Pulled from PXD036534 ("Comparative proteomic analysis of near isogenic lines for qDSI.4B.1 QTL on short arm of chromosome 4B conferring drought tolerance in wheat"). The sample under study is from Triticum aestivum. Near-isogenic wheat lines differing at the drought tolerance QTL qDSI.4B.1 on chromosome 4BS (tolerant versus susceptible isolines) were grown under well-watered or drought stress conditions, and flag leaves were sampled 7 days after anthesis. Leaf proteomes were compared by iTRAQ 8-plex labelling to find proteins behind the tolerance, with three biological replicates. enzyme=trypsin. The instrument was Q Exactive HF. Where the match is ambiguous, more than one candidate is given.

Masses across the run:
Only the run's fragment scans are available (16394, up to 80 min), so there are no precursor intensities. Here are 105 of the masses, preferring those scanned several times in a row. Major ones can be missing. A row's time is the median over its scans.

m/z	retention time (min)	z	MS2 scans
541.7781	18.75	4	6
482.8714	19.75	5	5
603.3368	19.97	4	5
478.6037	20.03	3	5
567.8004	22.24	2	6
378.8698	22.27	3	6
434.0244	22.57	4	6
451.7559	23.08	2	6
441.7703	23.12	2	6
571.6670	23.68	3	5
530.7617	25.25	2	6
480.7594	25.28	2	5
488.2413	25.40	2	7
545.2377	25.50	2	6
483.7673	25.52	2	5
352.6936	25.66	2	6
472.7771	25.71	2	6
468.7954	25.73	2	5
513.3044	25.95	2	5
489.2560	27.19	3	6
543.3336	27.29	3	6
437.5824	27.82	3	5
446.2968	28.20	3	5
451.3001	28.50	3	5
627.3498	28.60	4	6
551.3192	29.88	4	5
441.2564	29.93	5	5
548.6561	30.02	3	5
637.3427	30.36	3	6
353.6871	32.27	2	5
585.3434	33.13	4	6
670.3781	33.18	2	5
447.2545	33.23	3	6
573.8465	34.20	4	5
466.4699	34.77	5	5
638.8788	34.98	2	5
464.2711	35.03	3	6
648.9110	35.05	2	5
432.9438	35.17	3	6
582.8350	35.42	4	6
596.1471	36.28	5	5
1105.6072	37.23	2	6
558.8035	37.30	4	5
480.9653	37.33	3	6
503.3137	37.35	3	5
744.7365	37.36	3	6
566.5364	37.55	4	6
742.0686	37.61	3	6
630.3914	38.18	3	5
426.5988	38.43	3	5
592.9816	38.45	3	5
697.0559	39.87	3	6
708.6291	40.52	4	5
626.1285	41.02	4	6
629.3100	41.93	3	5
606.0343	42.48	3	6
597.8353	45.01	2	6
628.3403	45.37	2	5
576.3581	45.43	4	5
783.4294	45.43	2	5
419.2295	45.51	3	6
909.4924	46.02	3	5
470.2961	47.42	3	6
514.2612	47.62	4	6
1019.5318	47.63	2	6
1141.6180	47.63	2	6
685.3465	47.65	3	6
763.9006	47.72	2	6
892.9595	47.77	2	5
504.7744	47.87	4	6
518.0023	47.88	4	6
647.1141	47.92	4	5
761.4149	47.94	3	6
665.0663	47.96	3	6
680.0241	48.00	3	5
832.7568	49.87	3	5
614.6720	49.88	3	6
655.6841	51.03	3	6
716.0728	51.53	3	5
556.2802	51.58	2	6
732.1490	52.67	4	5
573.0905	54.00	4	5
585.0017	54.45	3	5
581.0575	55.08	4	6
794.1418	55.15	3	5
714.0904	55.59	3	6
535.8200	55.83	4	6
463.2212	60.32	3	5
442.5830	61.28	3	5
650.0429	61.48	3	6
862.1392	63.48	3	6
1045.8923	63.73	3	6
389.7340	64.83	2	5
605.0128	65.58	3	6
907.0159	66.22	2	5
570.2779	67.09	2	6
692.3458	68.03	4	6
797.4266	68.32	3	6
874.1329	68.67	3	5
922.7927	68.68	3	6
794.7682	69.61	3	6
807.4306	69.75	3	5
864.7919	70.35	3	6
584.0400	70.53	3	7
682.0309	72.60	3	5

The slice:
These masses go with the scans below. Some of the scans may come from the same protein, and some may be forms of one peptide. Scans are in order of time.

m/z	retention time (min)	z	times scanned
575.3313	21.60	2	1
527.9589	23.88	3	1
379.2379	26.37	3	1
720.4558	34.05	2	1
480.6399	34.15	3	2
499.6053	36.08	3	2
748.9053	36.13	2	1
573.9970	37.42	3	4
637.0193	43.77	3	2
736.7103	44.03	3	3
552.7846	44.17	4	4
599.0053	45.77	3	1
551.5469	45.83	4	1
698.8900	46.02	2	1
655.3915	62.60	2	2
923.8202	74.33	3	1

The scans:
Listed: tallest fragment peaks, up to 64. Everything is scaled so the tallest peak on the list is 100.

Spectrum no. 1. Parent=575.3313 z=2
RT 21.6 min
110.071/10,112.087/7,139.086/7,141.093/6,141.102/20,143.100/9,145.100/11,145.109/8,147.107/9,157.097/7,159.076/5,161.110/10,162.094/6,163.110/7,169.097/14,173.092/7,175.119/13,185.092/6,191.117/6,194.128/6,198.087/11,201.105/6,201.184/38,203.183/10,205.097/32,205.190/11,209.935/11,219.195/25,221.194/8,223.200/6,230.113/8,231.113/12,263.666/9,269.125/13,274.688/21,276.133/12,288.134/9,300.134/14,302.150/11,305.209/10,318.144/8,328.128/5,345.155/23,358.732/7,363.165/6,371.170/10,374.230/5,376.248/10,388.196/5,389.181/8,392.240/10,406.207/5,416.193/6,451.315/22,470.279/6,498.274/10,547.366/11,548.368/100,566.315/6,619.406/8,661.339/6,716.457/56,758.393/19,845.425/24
Peak assignments: 451.32 y1 +K(itraq8), 548.37 y2 +P, 619.41 y3 +A, 716.46 y4 +P, 358.73 y4²⁺, 205.10 b2 +FG, 276.13 b3 +A, 363.17 b4 +S, 345.16 b4-H2O, 416.19 b5-H2O, 230.11 int(ASA), 305.21 whole tag
Candidates, best first:
1. FGASAPAPK(itraq8) 99%

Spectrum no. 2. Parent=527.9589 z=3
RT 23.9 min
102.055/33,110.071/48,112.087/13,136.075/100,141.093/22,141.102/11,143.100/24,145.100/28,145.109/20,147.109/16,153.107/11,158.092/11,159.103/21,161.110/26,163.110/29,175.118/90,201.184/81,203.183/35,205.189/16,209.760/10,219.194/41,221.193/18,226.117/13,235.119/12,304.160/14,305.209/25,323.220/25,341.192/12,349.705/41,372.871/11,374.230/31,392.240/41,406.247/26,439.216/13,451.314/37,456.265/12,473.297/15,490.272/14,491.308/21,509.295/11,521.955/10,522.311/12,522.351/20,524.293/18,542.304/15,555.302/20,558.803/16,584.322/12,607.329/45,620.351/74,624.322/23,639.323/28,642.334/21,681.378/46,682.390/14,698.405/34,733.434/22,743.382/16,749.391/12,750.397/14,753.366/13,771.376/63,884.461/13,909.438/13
Peak assignments: 175.12 y1 +R, 473.30 y4 +AAR, 698.41 y6 +PQ, 349.71 y6²⁺, 406.25 y7²⁺ +L, 392.24 b1 +(itraq8)-S, 555.30 b2 +Y, 642.33 b3 +S, 771.38 b4 +E, 884.46 b5 +L, 158.09 y1-NH3, 456.27 y4-NH3, 584.32 y5-NH3, 681.38 y6-NH3, 341.19 y6-NH3²⁺, 624.32 b3-H2O, 753.37 b4-H2O, 743.38 a4, 521.96 precursor-H2O³⁺, 524.29 int(PQAAR), 102.06 imm(E), 112.09 imm(R-NH3), 136.08 imm(Y), 305.21 whole tag
Candidates, best first:
1. (itraq8)-SYSELPQAARR 99%

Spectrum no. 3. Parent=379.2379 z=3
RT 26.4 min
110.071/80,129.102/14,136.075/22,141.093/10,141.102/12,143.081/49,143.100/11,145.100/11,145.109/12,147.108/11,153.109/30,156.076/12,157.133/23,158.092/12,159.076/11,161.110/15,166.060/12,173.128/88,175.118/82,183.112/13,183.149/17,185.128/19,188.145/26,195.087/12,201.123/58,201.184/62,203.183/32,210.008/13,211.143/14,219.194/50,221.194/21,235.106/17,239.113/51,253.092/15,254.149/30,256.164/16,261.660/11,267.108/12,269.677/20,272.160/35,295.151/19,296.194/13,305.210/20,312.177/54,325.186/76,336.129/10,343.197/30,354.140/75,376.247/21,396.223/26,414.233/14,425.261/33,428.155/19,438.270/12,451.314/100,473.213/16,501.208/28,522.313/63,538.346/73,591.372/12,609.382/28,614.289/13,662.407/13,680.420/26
Peak assignments: 451.31 y1 +K(itraq8), 538.35 y2 +S, 269.68 y2²⁺, 609.38 y3 +A, 680.42 y4 +A, 143.08 b2 +AA, 256.16 b3 +I, 343.20 b4 +S, 591.37 y3-H2O, 662.41 y4-H2O, 325.19 b4-H2O, 438.27 b5-H2O, 254.15 int(AIS-H2O), 272.16 int(AIS), 305.21 whole tag
Candidates, best first:
1. AAISIAASK(itraq8) 99%

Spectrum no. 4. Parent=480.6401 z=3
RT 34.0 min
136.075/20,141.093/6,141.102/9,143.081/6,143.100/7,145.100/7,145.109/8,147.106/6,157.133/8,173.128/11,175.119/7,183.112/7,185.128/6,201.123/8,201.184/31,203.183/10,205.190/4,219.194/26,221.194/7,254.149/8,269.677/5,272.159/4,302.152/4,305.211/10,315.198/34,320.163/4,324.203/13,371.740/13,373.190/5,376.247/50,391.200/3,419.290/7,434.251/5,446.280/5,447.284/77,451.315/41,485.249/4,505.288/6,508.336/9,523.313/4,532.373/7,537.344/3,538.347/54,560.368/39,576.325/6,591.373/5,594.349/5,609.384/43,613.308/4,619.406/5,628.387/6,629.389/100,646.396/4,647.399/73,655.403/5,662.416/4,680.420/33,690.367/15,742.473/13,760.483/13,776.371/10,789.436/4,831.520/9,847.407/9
Compared with scan 3, the neutral mass is about 304.21 Da heavier. Recurring here: scan 3's y1, y2, y2²⁺, y3 and y4. Shifted by that mass: scan 3's b2 to 447.28, b3 to 560.37, b4 to 647.40.
Peak assignments: 451.32 y1 +K(itraq8), 538.35 y2 +S, 269.68 y2²⁺, 609.38 y3 +A, 680.42 y4 +A, 376.25 b1 +(itraq8)-A, 447.28 b2 +A, 560.37 b3 +I, 647.40 b4 +S, 760.48 b5 +I, 831.52 b6 +A, 591.37 y3-H2O, 662.42 y4-H2O, 629.39 b4-H2O, 742.47 b5-H2O, 419.29 a2, 532.37 a3, 619.41 a4, 143.08 int(AA), 157.13 int(AI-CO), 173.13 int(IS-CO), 183.11 int(IS-H2O), 185.13 int(AI), 201.12 int(IS), 254.15 int(AIS-H2O), 272.16 int(AIS), 305.21 whole tag
Candidates, best first:
1. (itraq8)-AAISIAASK(itraq8) 99%

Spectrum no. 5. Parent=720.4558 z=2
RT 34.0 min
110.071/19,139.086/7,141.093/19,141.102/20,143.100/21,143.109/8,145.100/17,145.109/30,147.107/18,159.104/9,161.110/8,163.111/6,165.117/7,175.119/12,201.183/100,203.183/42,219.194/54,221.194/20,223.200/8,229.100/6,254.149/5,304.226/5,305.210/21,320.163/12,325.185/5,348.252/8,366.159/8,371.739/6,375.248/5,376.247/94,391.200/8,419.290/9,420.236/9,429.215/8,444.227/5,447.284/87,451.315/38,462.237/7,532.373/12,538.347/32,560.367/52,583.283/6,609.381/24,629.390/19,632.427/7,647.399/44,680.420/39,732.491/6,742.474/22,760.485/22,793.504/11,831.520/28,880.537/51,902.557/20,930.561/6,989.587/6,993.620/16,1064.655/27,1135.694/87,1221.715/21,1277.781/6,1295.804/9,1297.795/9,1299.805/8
Same neutral mass as scan 4, in a different charge state and at about the same time. The peaks in common include that scan's b3, b4, b5, b6, y1, y2, y3 and y4.
Peak assignments: 451.32 y1 +K(itraq8), 538.35 y2 +S, 609.38 y3 +A, 680.42 y4 +A, 793.50 y5 +I, 880.54 y6 +S, 993.62 y7 +I, 1064.66 y8 +A, 376.25 b1 +(itraq8)-A, 447.28 b2 +A, 560.37 b3 +I, 647.40 b4 +S, 760.49 b5 +I, 831.52 b6 +A, 902.56 b7 +A, 989.59 b8 +S, 629.39 b4-H2O, 742.47 b5-H2O, 348.25 a1, 419.29 a2, 532.37 a3, 732.49 a5, 305.21 whole tag
Candidates, best first:
1. (itraq8)-AAISIAASK(itraq8) 99%

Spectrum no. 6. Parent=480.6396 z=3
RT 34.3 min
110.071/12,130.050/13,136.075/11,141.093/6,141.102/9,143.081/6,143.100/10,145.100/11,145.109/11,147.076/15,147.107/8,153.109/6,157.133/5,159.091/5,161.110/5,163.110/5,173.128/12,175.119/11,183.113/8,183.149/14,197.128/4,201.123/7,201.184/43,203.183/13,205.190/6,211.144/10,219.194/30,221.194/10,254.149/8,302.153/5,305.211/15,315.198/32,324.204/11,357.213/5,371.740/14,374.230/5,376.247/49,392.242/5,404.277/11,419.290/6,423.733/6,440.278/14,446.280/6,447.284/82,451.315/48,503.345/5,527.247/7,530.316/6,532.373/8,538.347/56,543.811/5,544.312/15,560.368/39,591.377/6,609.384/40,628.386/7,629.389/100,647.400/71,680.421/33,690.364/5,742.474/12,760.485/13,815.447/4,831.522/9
The same neutral mass as scan 5, at another charge and at about the same time. The peaks in common include that scan's b3, b4, b5, b6, y1, y2, y3 and y4.
Peak assignments: 451.32 y1 +K(itraq8), 538.35 y2 +S, 609.38 y3 +A, 680.42 y4 +A, 376.25 b1 +(itraq8)-A, 447.28 b2 +A, 560.37 b3 +I, 647.40 b4 +S, 760.49 b5 +I, 831.52 b6 +A, 591.38 y3-H2O, 629.39 b4-H2O, 742.47 b5-H2O, 419.29 a2, 532.37 a3, 143.08 int(AA), 173.13 int(IS-CO), 183.11 int(IS-H2O), 201.12 int(IS), 305.21 whole tag
Candidates, best first:
1. (itraq8)-AAISIAASK(itraq8) 99%

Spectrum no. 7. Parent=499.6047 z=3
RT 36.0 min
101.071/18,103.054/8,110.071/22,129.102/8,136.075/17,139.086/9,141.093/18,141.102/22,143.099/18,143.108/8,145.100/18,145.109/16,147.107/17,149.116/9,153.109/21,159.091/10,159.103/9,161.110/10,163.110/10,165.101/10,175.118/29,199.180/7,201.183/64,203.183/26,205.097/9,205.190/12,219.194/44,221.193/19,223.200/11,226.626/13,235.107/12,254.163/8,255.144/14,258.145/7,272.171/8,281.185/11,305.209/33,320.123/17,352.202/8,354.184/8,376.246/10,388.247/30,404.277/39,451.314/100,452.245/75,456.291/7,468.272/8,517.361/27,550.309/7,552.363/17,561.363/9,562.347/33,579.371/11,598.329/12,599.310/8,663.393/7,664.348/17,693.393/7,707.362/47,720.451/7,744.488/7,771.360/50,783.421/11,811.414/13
Peak assignments: 451.31 y1 +K(itraq8), 579.37 y2 +Q, 452.25 b1 +(itraq8)-M(ox), 599.31 b2 +F, 771.36 b4 +GD, 561.36 y2-H2O, 562.35 y2-NH3, 707.36 b4-CH4SO, 320.12 int(FGD), 101.07 imm(Q), 305.21 whole tag
Candidates, best first:
1. (itraq8)-M(ox)FGDFQK(itraq8) 99%

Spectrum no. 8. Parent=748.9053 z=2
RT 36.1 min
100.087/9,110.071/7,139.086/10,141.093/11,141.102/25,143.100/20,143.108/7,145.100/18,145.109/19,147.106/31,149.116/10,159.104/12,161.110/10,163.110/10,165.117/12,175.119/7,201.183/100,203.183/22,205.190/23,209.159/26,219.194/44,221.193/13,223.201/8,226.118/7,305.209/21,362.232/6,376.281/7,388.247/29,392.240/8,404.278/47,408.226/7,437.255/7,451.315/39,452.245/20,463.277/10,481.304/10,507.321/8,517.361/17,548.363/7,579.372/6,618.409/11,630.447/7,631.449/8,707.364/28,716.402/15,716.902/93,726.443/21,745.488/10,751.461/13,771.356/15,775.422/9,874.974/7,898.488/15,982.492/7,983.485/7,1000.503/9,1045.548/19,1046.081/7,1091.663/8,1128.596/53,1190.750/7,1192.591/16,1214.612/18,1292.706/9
The same neutral mass as scan 7, in a different charge state and at about the same time. The peaks in common include scan 7's b1, b4, y1 and y2.
Peak assignments: 451.32 y1 +K(itraq8), 579.37 y2 +Q, 726.44 y3 +F, 898.49 y5 +GD, 1045.55 y6 +F, 452.25 b1 +(itraq8)-M(ox), 771.36 b4 +FGD, 707.36 b4-CH4SO, 982.49 b6-CH4SO, 716.90 precursor-CH4SO²⁺, 305.21 whole tag
Candidates, best first:
1. (itraq8)-M(ox)FGDFQK(itraq8) 90%

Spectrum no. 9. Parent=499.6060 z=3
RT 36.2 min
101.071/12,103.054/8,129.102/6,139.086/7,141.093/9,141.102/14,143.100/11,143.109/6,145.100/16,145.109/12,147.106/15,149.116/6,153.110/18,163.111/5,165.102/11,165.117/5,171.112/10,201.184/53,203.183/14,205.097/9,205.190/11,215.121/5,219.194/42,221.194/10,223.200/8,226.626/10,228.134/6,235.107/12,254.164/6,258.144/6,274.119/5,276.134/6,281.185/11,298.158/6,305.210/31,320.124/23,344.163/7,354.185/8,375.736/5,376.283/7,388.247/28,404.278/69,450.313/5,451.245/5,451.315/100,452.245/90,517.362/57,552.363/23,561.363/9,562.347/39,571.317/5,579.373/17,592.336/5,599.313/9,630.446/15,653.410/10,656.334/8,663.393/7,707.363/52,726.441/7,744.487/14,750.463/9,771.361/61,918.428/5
Same neutral mass as scan 8, at another charge and at about the same time. The peaks in common include scan 8's b1, b4, y1, y2 and y3.
Peak assignments: 451.32 y1 +K(itraq8), 579.37 y2 +Q, 726.44 y3 +F, 452.25 b1 +(itraq8)-M(ox), 599.31 b2 +F, 656.33 b3 +G, 771.36 b4 +D, 918.43 b5 +F, 561.36 y2-H2O, 562.35 y2-NH3, 592.34 b3-CH4SO, 707.36 b4-CH4SO, 571.32 a2, 320.12 int(FGD), 101.07 imm(Q), 305.21 whole tag
Candidates, best first:
1. (itraq8)-M(ox)FGDFQK(itraq8) 99%

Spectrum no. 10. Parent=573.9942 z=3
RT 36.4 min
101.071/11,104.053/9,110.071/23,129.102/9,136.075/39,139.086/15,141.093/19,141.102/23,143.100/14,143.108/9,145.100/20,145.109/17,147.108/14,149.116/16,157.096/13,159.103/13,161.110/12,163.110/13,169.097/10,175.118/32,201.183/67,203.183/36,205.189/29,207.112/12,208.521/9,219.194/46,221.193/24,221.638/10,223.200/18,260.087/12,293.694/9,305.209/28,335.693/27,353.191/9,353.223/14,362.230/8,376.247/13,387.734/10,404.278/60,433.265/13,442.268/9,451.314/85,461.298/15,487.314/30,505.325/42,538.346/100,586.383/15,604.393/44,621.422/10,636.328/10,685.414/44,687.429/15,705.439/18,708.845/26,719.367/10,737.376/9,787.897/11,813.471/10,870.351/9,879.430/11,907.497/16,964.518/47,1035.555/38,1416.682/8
Peak assignments: 451.31 y1 +K(itraq8), 538.35 y2 +S, 685.41 y3 +F, 813.47 y5 +GA, 404.28 b1 +(itraq8)-V, 505.33 b2 +T, 604.39 b3 +V, 705.44 b4 +T, 907.50 b6 +SD, 964.52 b7 +G, 1035.56 b8 +A, 487.31 b2-H2O, 586.38 b3-H2O, 687.43 b4-H2O, 260.09 int(SDG), 305.21 whole tag
Candidates, best first:
1. (itraq8)-VTVTSDGAFSK(itraq8) 99%

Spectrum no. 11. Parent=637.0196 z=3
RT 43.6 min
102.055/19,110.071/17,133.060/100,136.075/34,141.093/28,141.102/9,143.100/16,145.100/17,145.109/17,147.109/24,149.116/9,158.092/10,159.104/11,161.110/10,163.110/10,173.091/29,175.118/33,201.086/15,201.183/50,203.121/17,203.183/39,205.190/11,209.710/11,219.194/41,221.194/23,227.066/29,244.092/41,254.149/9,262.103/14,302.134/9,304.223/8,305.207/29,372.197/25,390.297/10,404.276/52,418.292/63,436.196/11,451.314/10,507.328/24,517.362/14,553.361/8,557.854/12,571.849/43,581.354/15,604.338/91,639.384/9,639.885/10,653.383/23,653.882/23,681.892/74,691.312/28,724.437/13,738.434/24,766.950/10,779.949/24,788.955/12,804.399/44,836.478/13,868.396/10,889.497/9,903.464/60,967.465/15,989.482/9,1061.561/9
Peak assignments: 133.06 y1 +N, 262.10 y2 +E, 418.29 b1 +(itraq8)-I, 581.35 b2 +Y, 507.33 b3²⁺ +K(itraq8), 571.85 b4²⁺ +E, 653.38 b5²⁺ +Y, 681.89 b6²⁺ +G, 738.43 b7²⁺ +I, 788.96 b8²⁺ +T, 244.09 y2-H2O, 779.95 b8-H2O²⁺, 390.30 a1, 553.36 a2, 302.13 int(TAE), 102.06 imm(E), 136.08 imm(Y), 305.21 whole tag, 653.88 b5²⁺+i
Candidates, best first:
1. (itraq8)-IYK(itraq8)EYGITAEN 99%

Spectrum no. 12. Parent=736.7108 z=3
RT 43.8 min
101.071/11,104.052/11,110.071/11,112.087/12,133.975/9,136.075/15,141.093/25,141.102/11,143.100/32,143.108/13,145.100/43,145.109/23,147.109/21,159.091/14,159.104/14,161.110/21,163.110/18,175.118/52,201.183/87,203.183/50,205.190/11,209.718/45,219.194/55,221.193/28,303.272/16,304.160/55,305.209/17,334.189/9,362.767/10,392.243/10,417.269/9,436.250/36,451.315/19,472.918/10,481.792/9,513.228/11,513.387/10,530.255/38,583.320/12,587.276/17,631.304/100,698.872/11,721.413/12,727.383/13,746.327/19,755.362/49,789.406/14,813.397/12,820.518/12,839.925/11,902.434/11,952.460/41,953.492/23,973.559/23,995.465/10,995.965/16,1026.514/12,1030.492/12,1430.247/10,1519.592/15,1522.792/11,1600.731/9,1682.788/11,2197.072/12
Peak assignments: 175.12 y1 +R, 304.16 y2 +E, 530.26 y4 +PE, 631.30 y5 +T, 746.33 y6 +D, 727.38 y9²⁺ +FQK(itraq8), 813.40 y11²⁺ +GD, 436.25 b1 +(itraq8)-M, 583.32 b2 +F, 755.36 b4 +GD, 902.43 b5 +F, 1030.49 b6 +Q, 789.41 b8²⁺ +K(itraq8)D, 839.93 b9²⁺ +T, 513.23 y4-NH3, 101.07 imm(Q), 104.05 imm(M), 112.09 imm(R-NH3), 305.21 whole tag
Candidates, best first:
1. (itraq8)-MFGDFQK(itraq8)DTPEER 99%

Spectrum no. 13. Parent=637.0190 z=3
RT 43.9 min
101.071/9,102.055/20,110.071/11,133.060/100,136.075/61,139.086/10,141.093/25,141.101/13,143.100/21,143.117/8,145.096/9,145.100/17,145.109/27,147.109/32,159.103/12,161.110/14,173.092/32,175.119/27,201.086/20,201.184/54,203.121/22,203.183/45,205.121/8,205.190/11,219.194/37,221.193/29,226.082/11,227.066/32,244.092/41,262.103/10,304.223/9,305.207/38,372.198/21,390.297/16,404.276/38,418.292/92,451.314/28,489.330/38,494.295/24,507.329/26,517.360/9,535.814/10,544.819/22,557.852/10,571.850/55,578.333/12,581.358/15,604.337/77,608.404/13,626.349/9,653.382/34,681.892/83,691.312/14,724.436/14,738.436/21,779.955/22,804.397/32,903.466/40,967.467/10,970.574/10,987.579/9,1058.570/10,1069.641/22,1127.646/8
Same precursor as scan 11 and at about the same time. Recurring here: that scan's b2, b3²⁺, b4²⁺, b5²⁺, b6²⁺, b7²⁺, y1 and y2.
Peak assignments: 133.06 y1 +N, 262.10 y2 +E, 418.29 b1 +(itraq8)-I, 581.36 b2 +Y, 507.33 b3²⁺ +K(itraq8), 571.85 b4²⁺ +E, 653.38 b5²⁺ +Y, 681.89 b6²⁺ +G, 738.44 b7²⁺ +I, 244.09 y2-H2O, 779.96 b8-H2O²⁺, 390.30 a1, 102.06 imm(E), 136.08 imm(Y)
Candidates, best first:
1. (itraq8)-IYK(itraq8)EYGITAEN 99%

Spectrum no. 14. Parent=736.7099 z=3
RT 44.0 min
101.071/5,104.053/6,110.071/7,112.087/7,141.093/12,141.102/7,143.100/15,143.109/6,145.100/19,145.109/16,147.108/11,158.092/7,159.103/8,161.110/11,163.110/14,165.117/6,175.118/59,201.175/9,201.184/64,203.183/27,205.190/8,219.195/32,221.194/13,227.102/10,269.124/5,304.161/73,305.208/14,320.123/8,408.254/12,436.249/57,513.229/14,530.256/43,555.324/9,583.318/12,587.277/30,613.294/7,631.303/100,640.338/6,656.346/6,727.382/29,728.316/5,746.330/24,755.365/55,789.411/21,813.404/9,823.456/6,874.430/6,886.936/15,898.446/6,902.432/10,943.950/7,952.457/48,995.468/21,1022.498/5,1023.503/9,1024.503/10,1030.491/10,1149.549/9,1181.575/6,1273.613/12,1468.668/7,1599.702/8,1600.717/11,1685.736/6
The same precursor as scan 12 and at about the same time. The peaks in common include scan 12's b8²⁺, y1, y2, y4, y5, y6, y9²⁺ and y11²⁺.
Peak assignments: 175.12 y1 +R, 304.16 y2 +E, 530.26 y4 +PE, 631.30 y5 +T, 746.33 y6 +D, 727.38 y9²⁺ +FQK(itraq8), 813.40 y11²⁺ +GD, 886.94 y12²⁺ +F, 436.25 b1 +(itraq8)-M, 583.32 b2 +F, 640.34 b3 +G, 755.37 b4 +D, 902.43 b5 +F, 1030.49 b6 +Q, 789.41 b8²⁺ +K(itraq8)D, 158.09 y1-NH3, 513.23 y4-NH3, 613.29 y5-H2O, 728.32 y6-H2O, 408.25 a1, 555.32 a2, 227.10 int(PE), 320.12 int(FGD), 823.46 int(DFQK(itraq8)), 101.07 imm(Q), 104.05 imm(M), 112.09 imm(R-NH3), 305.21 whole tag
Candidates, best first:
1. (itraq8)-MFGDFQK(itraq8)DTPEER 99%

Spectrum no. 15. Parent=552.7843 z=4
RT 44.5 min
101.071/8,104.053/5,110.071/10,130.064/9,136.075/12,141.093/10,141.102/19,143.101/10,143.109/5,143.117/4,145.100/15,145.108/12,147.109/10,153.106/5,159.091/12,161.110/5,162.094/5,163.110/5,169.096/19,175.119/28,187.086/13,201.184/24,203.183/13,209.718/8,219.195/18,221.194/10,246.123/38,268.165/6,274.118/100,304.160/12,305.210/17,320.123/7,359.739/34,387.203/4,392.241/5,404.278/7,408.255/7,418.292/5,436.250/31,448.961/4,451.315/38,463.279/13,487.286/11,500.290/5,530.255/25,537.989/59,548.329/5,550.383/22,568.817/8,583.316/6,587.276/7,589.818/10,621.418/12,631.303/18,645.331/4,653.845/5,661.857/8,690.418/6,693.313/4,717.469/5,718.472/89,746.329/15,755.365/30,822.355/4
Same neutral mass as scan 14, in a different charge state and at about the same time. Recurring here: scan 14's b1, b2, b4, y1, y2, y4, y5 and y6.
Peak assignments: 175.12 y1 +R, 304.16 y2 +E, 530.26 y4 +PE, 631.30 y5 +T, 746.33 y6 +D, 589.82 y7²⁺ +K(itraq8), 653.85 y8²⁺ +Q, 436.25 b1 +(itraq8)-M, 583.32 b2 +F, 755.37 b4 +GD, 645.33 y8-NH3²⁺, 408.26 a1, 320.12 int(FGD), 101.07 imm(Q), 104.05 imm(M), 305.21 whole tag
Candidates, best first:
1. (itraq8)-MFGDFQK(itraq8)DTPEER 99%

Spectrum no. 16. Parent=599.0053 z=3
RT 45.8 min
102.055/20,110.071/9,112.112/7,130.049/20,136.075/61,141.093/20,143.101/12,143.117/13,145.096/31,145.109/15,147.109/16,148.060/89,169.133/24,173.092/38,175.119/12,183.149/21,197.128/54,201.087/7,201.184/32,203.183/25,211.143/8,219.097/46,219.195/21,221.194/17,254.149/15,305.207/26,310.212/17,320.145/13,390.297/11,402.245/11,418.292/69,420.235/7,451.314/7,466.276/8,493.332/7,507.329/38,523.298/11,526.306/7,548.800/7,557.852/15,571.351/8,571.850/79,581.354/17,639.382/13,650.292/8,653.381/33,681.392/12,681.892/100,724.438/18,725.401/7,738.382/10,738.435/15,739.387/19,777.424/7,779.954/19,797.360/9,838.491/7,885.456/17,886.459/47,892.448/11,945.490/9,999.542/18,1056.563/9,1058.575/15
Relative to scan 13, this peptide measures about 114.04 Da lighter. Recurring here: scan 13's b1, b2, b3²⁺, b4²⁺, b5²⁺, b6²⁺ and b7²⁺. Shifted by that mass: that scan's y2 to 148.06 (y1 here).
Peak assignments: 148.06 y1 +E, 219.10 y2 +A, 320.15 y3 +T, 418.29 b1 +(itraq8)-I, 581.35 b2 +Y, 507.33 b3²⁺ +K(itraq8), 571.85 b4²⁺ +E, 653.38 b5²⁺ +Y, 681.89 b6²⁺ +G, 738.44 b7²⁺ +I, 130.05 y1-H2O, 201.09 y2-H2O, 779.95 b8-H2O²⁺, 390.30 a1, 145.10 int(TA-CO), 173.09 int(TA), 102.06 imm(E), 136.08 imm(Y)
Candidates, best first:
1. (itraq8)-IYK(itraq8)EYGITAE 99%

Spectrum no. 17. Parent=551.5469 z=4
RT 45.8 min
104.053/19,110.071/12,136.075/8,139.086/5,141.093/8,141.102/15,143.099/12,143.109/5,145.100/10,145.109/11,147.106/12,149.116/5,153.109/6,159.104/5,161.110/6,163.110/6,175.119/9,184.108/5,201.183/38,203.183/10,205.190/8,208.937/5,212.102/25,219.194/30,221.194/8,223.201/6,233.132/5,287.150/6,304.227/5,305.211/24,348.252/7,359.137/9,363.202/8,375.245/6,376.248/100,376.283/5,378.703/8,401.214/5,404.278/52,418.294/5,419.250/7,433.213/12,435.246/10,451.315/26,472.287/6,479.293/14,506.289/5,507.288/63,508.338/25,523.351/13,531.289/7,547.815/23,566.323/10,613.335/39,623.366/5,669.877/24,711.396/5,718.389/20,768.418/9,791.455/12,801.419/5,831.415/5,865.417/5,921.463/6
Peak assignments: 451.32 y1 +K(itraq8), 508.34 y2 +G, 623.37 y3 +D, 791.46 y5 +PA, 547.82 y7²⁺ +FR, 613.34 y8²⁺ +M, 669.88 y9²⁺ +L, 376.25 b1 +(itraq8)-A, 507.29 b2 +M, 718.39 b4 +PN, 865.42 b5 +M(ox), 801.42 b5-CH4SO, 348.25 a1, 479.29 a2, 184.11 int(PN-CO), 212.10 int(PN), 359.14 int(PNM(ox)), 104.05 imm(M), 305.21 whole tag
Candidates, best first:
1. (itraq8)-AMPNM(ox)LMFRPADGK(itraq8) 99%

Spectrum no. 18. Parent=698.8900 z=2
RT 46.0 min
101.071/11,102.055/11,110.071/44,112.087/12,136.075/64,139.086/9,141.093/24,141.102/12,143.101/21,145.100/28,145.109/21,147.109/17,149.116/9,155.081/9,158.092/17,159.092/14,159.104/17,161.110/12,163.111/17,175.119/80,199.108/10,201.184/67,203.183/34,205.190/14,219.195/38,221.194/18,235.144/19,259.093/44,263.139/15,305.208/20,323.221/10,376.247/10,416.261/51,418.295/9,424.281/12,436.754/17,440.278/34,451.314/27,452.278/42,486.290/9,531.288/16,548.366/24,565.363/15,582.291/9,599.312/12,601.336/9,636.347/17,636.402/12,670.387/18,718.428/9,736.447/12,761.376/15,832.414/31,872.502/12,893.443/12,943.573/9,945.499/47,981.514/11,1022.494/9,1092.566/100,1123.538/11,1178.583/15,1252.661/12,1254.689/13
Peak assignments: 175.12 y1 +R, 416.26 y3 +QI, 531.29 y4 +D, 761.38 y6 +TE, 832.41 y7 +A, 945.50 y8 +L, 452.28 b1 +(itraq8)-F, 565.36 b2 +L, 636.40 b3 +A, 981.51 b6 +TED, 158.09 y1-NH3, 424.28 a1, 101.07 imm(Q), 102.06 imm(E), 112.09 imm(R-NH3)
Candidates, best first:
1. (itraq8)-FLATEDQIR 99%

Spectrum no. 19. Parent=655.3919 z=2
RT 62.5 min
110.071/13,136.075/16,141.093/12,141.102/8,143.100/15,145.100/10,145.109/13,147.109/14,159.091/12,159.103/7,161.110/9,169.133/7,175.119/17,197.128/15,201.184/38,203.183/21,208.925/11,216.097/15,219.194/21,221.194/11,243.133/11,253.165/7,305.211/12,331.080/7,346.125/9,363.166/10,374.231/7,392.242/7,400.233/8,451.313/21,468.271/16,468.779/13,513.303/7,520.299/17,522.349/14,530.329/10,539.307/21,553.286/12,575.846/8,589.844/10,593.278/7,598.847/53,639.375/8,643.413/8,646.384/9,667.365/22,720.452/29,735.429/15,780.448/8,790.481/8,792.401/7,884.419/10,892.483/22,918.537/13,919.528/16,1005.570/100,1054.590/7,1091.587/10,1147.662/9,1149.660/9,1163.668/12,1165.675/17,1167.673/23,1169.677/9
Peak assignments: 374.23 y3 +LEI, 530.33 y4 +R, 643.41 y5 +I, 790.48 y6 +F, 918.54 y7 +Q, 392.24 b1 +(itraq8)-S, 520.30 b2 +Q, 667.37 b3 +F, 780.45 b4 +I, 468.78 b5²⁺ +R, 589.84 b7²⁺ +LE, 243.13 y2-H2O, 513.30 y4-NH3, 919.53 b5-NH3, 639.38 a3, 646.38 precursor-H2O²⁺, 305.21 whole tag
Candidates, best first:
1. (itraq8)-SQFIRLEI 99%

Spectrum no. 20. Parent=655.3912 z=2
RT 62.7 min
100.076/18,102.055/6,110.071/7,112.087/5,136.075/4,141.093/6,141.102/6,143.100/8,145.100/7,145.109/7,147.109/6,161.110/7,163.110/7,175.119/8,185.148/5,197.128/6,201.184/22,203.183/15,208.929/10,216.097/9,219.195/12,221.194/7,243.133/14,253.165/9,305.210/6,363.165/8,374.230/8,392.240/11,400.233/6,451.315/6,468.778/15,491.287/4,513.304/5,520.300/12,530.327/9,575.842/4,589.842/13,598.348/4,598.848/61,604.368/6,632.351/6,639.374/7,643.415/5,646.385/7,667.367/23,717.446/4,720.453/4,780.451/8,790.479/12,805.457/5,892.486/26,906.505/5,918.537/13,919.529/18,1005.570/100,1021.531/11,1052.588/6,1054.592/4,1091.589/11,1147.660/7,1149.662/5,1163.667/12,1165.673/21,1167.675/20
Same precursor as scan 19 and at about the same time. Shared peaks include scan 19's b4, b5²⁺, b7²⁺, y3, y4, y5, y6 and y7.
Peak assignments: 374.23 y3 +LEI, 530.33 y4 +R, 643.42 y5 +I, 790.48 y6 +F, 918.54 y7 +Q, 392.24 b1 +(itraq8)-S, 520.30 b2 +Q, 667.37 b3 +F, 780.45 b4 +I, 468.78 b5²⁺ +R, 589.84 b7²⁺ +LE, 243.13 y2-H2O, 513.30 y4-NH3, 919.53 b5-NH3, 639.37 a3, 646.39 precursor-H2O²⁺, 102.06 imm(E), 112.09 imm(R-NH3), 305.21 whole tag
Candidates, best first:
1. (itraq8)-SQFIRLEI 99%

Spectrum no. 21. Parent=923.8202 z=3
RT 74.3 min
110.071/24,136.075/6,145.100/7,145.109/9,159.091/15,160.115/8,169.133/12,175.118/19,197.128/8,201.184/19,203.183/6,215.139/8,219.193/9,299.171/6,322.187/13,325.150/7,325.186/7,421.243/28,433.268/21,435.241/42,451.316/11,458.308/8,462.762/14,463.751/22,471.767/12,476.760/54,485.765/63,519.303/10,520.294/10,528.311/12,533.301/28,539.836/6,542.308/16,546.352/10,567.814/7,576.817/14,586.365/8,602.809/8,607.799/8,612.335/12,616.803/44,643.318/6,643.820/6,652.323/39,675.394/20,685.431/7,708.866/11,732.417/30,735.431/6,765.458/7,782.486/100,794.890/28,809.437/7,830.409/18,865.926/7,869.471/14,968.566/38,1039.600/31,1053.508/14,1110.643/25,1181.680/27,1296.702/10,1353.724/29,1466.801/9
Peak assignments: 175.12 y1 +R, 458.31 y4 +GLI, 586.37 y5 +Q, 685.43 y6 +V, 782.49 y7 +P, 968.57 y8 +W, 1039.60 y9 +A, 1110.64 y10 +A, 1181.68 y11 +A, 1296.70 y12 +D, 1353.72 y13 +G, 1466.80 y14 +L, 433.27 b1 +(itraq8)-Q, 546.35 b2 +I, 675.39 b3 +E, 732.42 b4 +G, 869.47 b5 +H, 435.24 b5²⁺, 485.77 b6²⁺ +T, 542.31 b7²⁺ +I, 616.80 b8²⁺ +C(mmts), 652.32 b9²⁺ +A, 708.87 b10²⁺ +L, 794.89 b12²⁺ +GD, 830.41 b13²⁺ +A, 865.93 b14²⁺ +A, 765.46 y7-NH3, 476.76 b6-H2O²⁺, 533.30 b7-H2O²⁺, 607.80 b8-H2O²⁺, 643.32 b9-H2O²⁺, 169.13 int(PV-CO), 197.13 int(PV), 215.14 int(TI), 299.17 int(QGL), 325.19 int(PVQ), 110.07 imm(H), 159.09 imm(W), 643.82 b9-H2O²⁺+i
Candidates, best first:
1. (itraq8)-QIEGHTIC(mmts)ALGDAAAWPVQGLIR 99%

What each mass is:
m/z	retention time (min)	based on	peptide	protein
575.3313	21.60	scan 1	FGASAPAPK(itraq8)	transketolase (A0A3B6TID0)
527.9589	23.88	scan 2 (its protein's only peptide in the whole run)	(itraq8)-SYSELPQAARR	Adenylosuccinate synthetase, chloroplastic (O24396) (rests on one peptide)
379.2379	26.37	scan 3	AAISIAASK(itraq8)	rpl16
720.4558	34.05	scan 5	(itraq8)-AAISIAASK(itraq8)	rpl16
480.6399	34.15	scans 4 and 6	(itraq8)-AAISIAASK(itraq8)	rpl16
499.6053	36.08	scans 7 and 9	(itraq8)-M(ox)FGDFQK(itraq8)	transketolase (A0A3B6TID0)
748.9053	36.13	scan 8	(itraq8)-M(ox)FGDFQK(itraq8)	transketolase (A0A3B6TID0)
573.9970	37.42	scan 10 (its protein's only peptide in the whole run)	(itraq8)-VTVTSDGAFSK(itraq8)	60S ribosomal protein L22 (A0A9R1DWK0) (rests on one peptide)
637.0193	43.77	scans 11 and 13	(itraq8)-IYK(itraq8)EYGITAEN	transketolase (A0A3B6TID0)
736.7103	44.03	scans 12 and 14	(itraq8)-MFGDFQK(itraq8)DTPEER	transketolase (A0A3B6TID0)
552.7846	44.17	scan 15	(itraq8)-MFGDFQK(itraq8)DTPEER	transketolase (A0A3B6TID0)
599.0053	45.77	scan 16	(itraq8)-IYK(itraq8)EYGITAE	transketolase (A0A3B6TID0)
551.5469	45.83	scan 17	(itraq8)-AMPNM(ox)LMFRPADGK(itraq8)	transketolase (A0A3B6TID0)
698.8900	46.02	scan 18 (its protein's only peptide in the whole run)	(itraq8)-FLATEDQIR	DnaJ homolog subfamily C member 2 (A0A3B6A3D9) (rests on one peptide)
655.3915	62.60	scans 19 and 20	(itraq8)-SQFIRLEI	rpl16
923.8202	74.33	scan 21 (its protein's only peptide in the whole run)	(itraq8)-QIEGHTIC(mmts)ALGDAAAWPVQGLIR	NADH dehydrogenase [ubiquinone] flavoprotein 1, mitochondrial (A0A9R1ETE4) (rests on one peptide)

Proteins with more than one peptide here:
- Scans 1, 7, 8, 9, 11, 12, 13, 14, 15, 16 and 17: 6 peptides of transketolase (LOC123165497, A0A3B6TID0). These scans cover residues 473-485, 567-580 and 718-737 of its 745 residues.
- Scans 3, 4, 5, 6, 19 and 20: 2 peptides of Large ribosomal subunit protein uL16c (rpl16, Q95H50). These scans cover residues 116-124 and 129-136 of its 136 residues.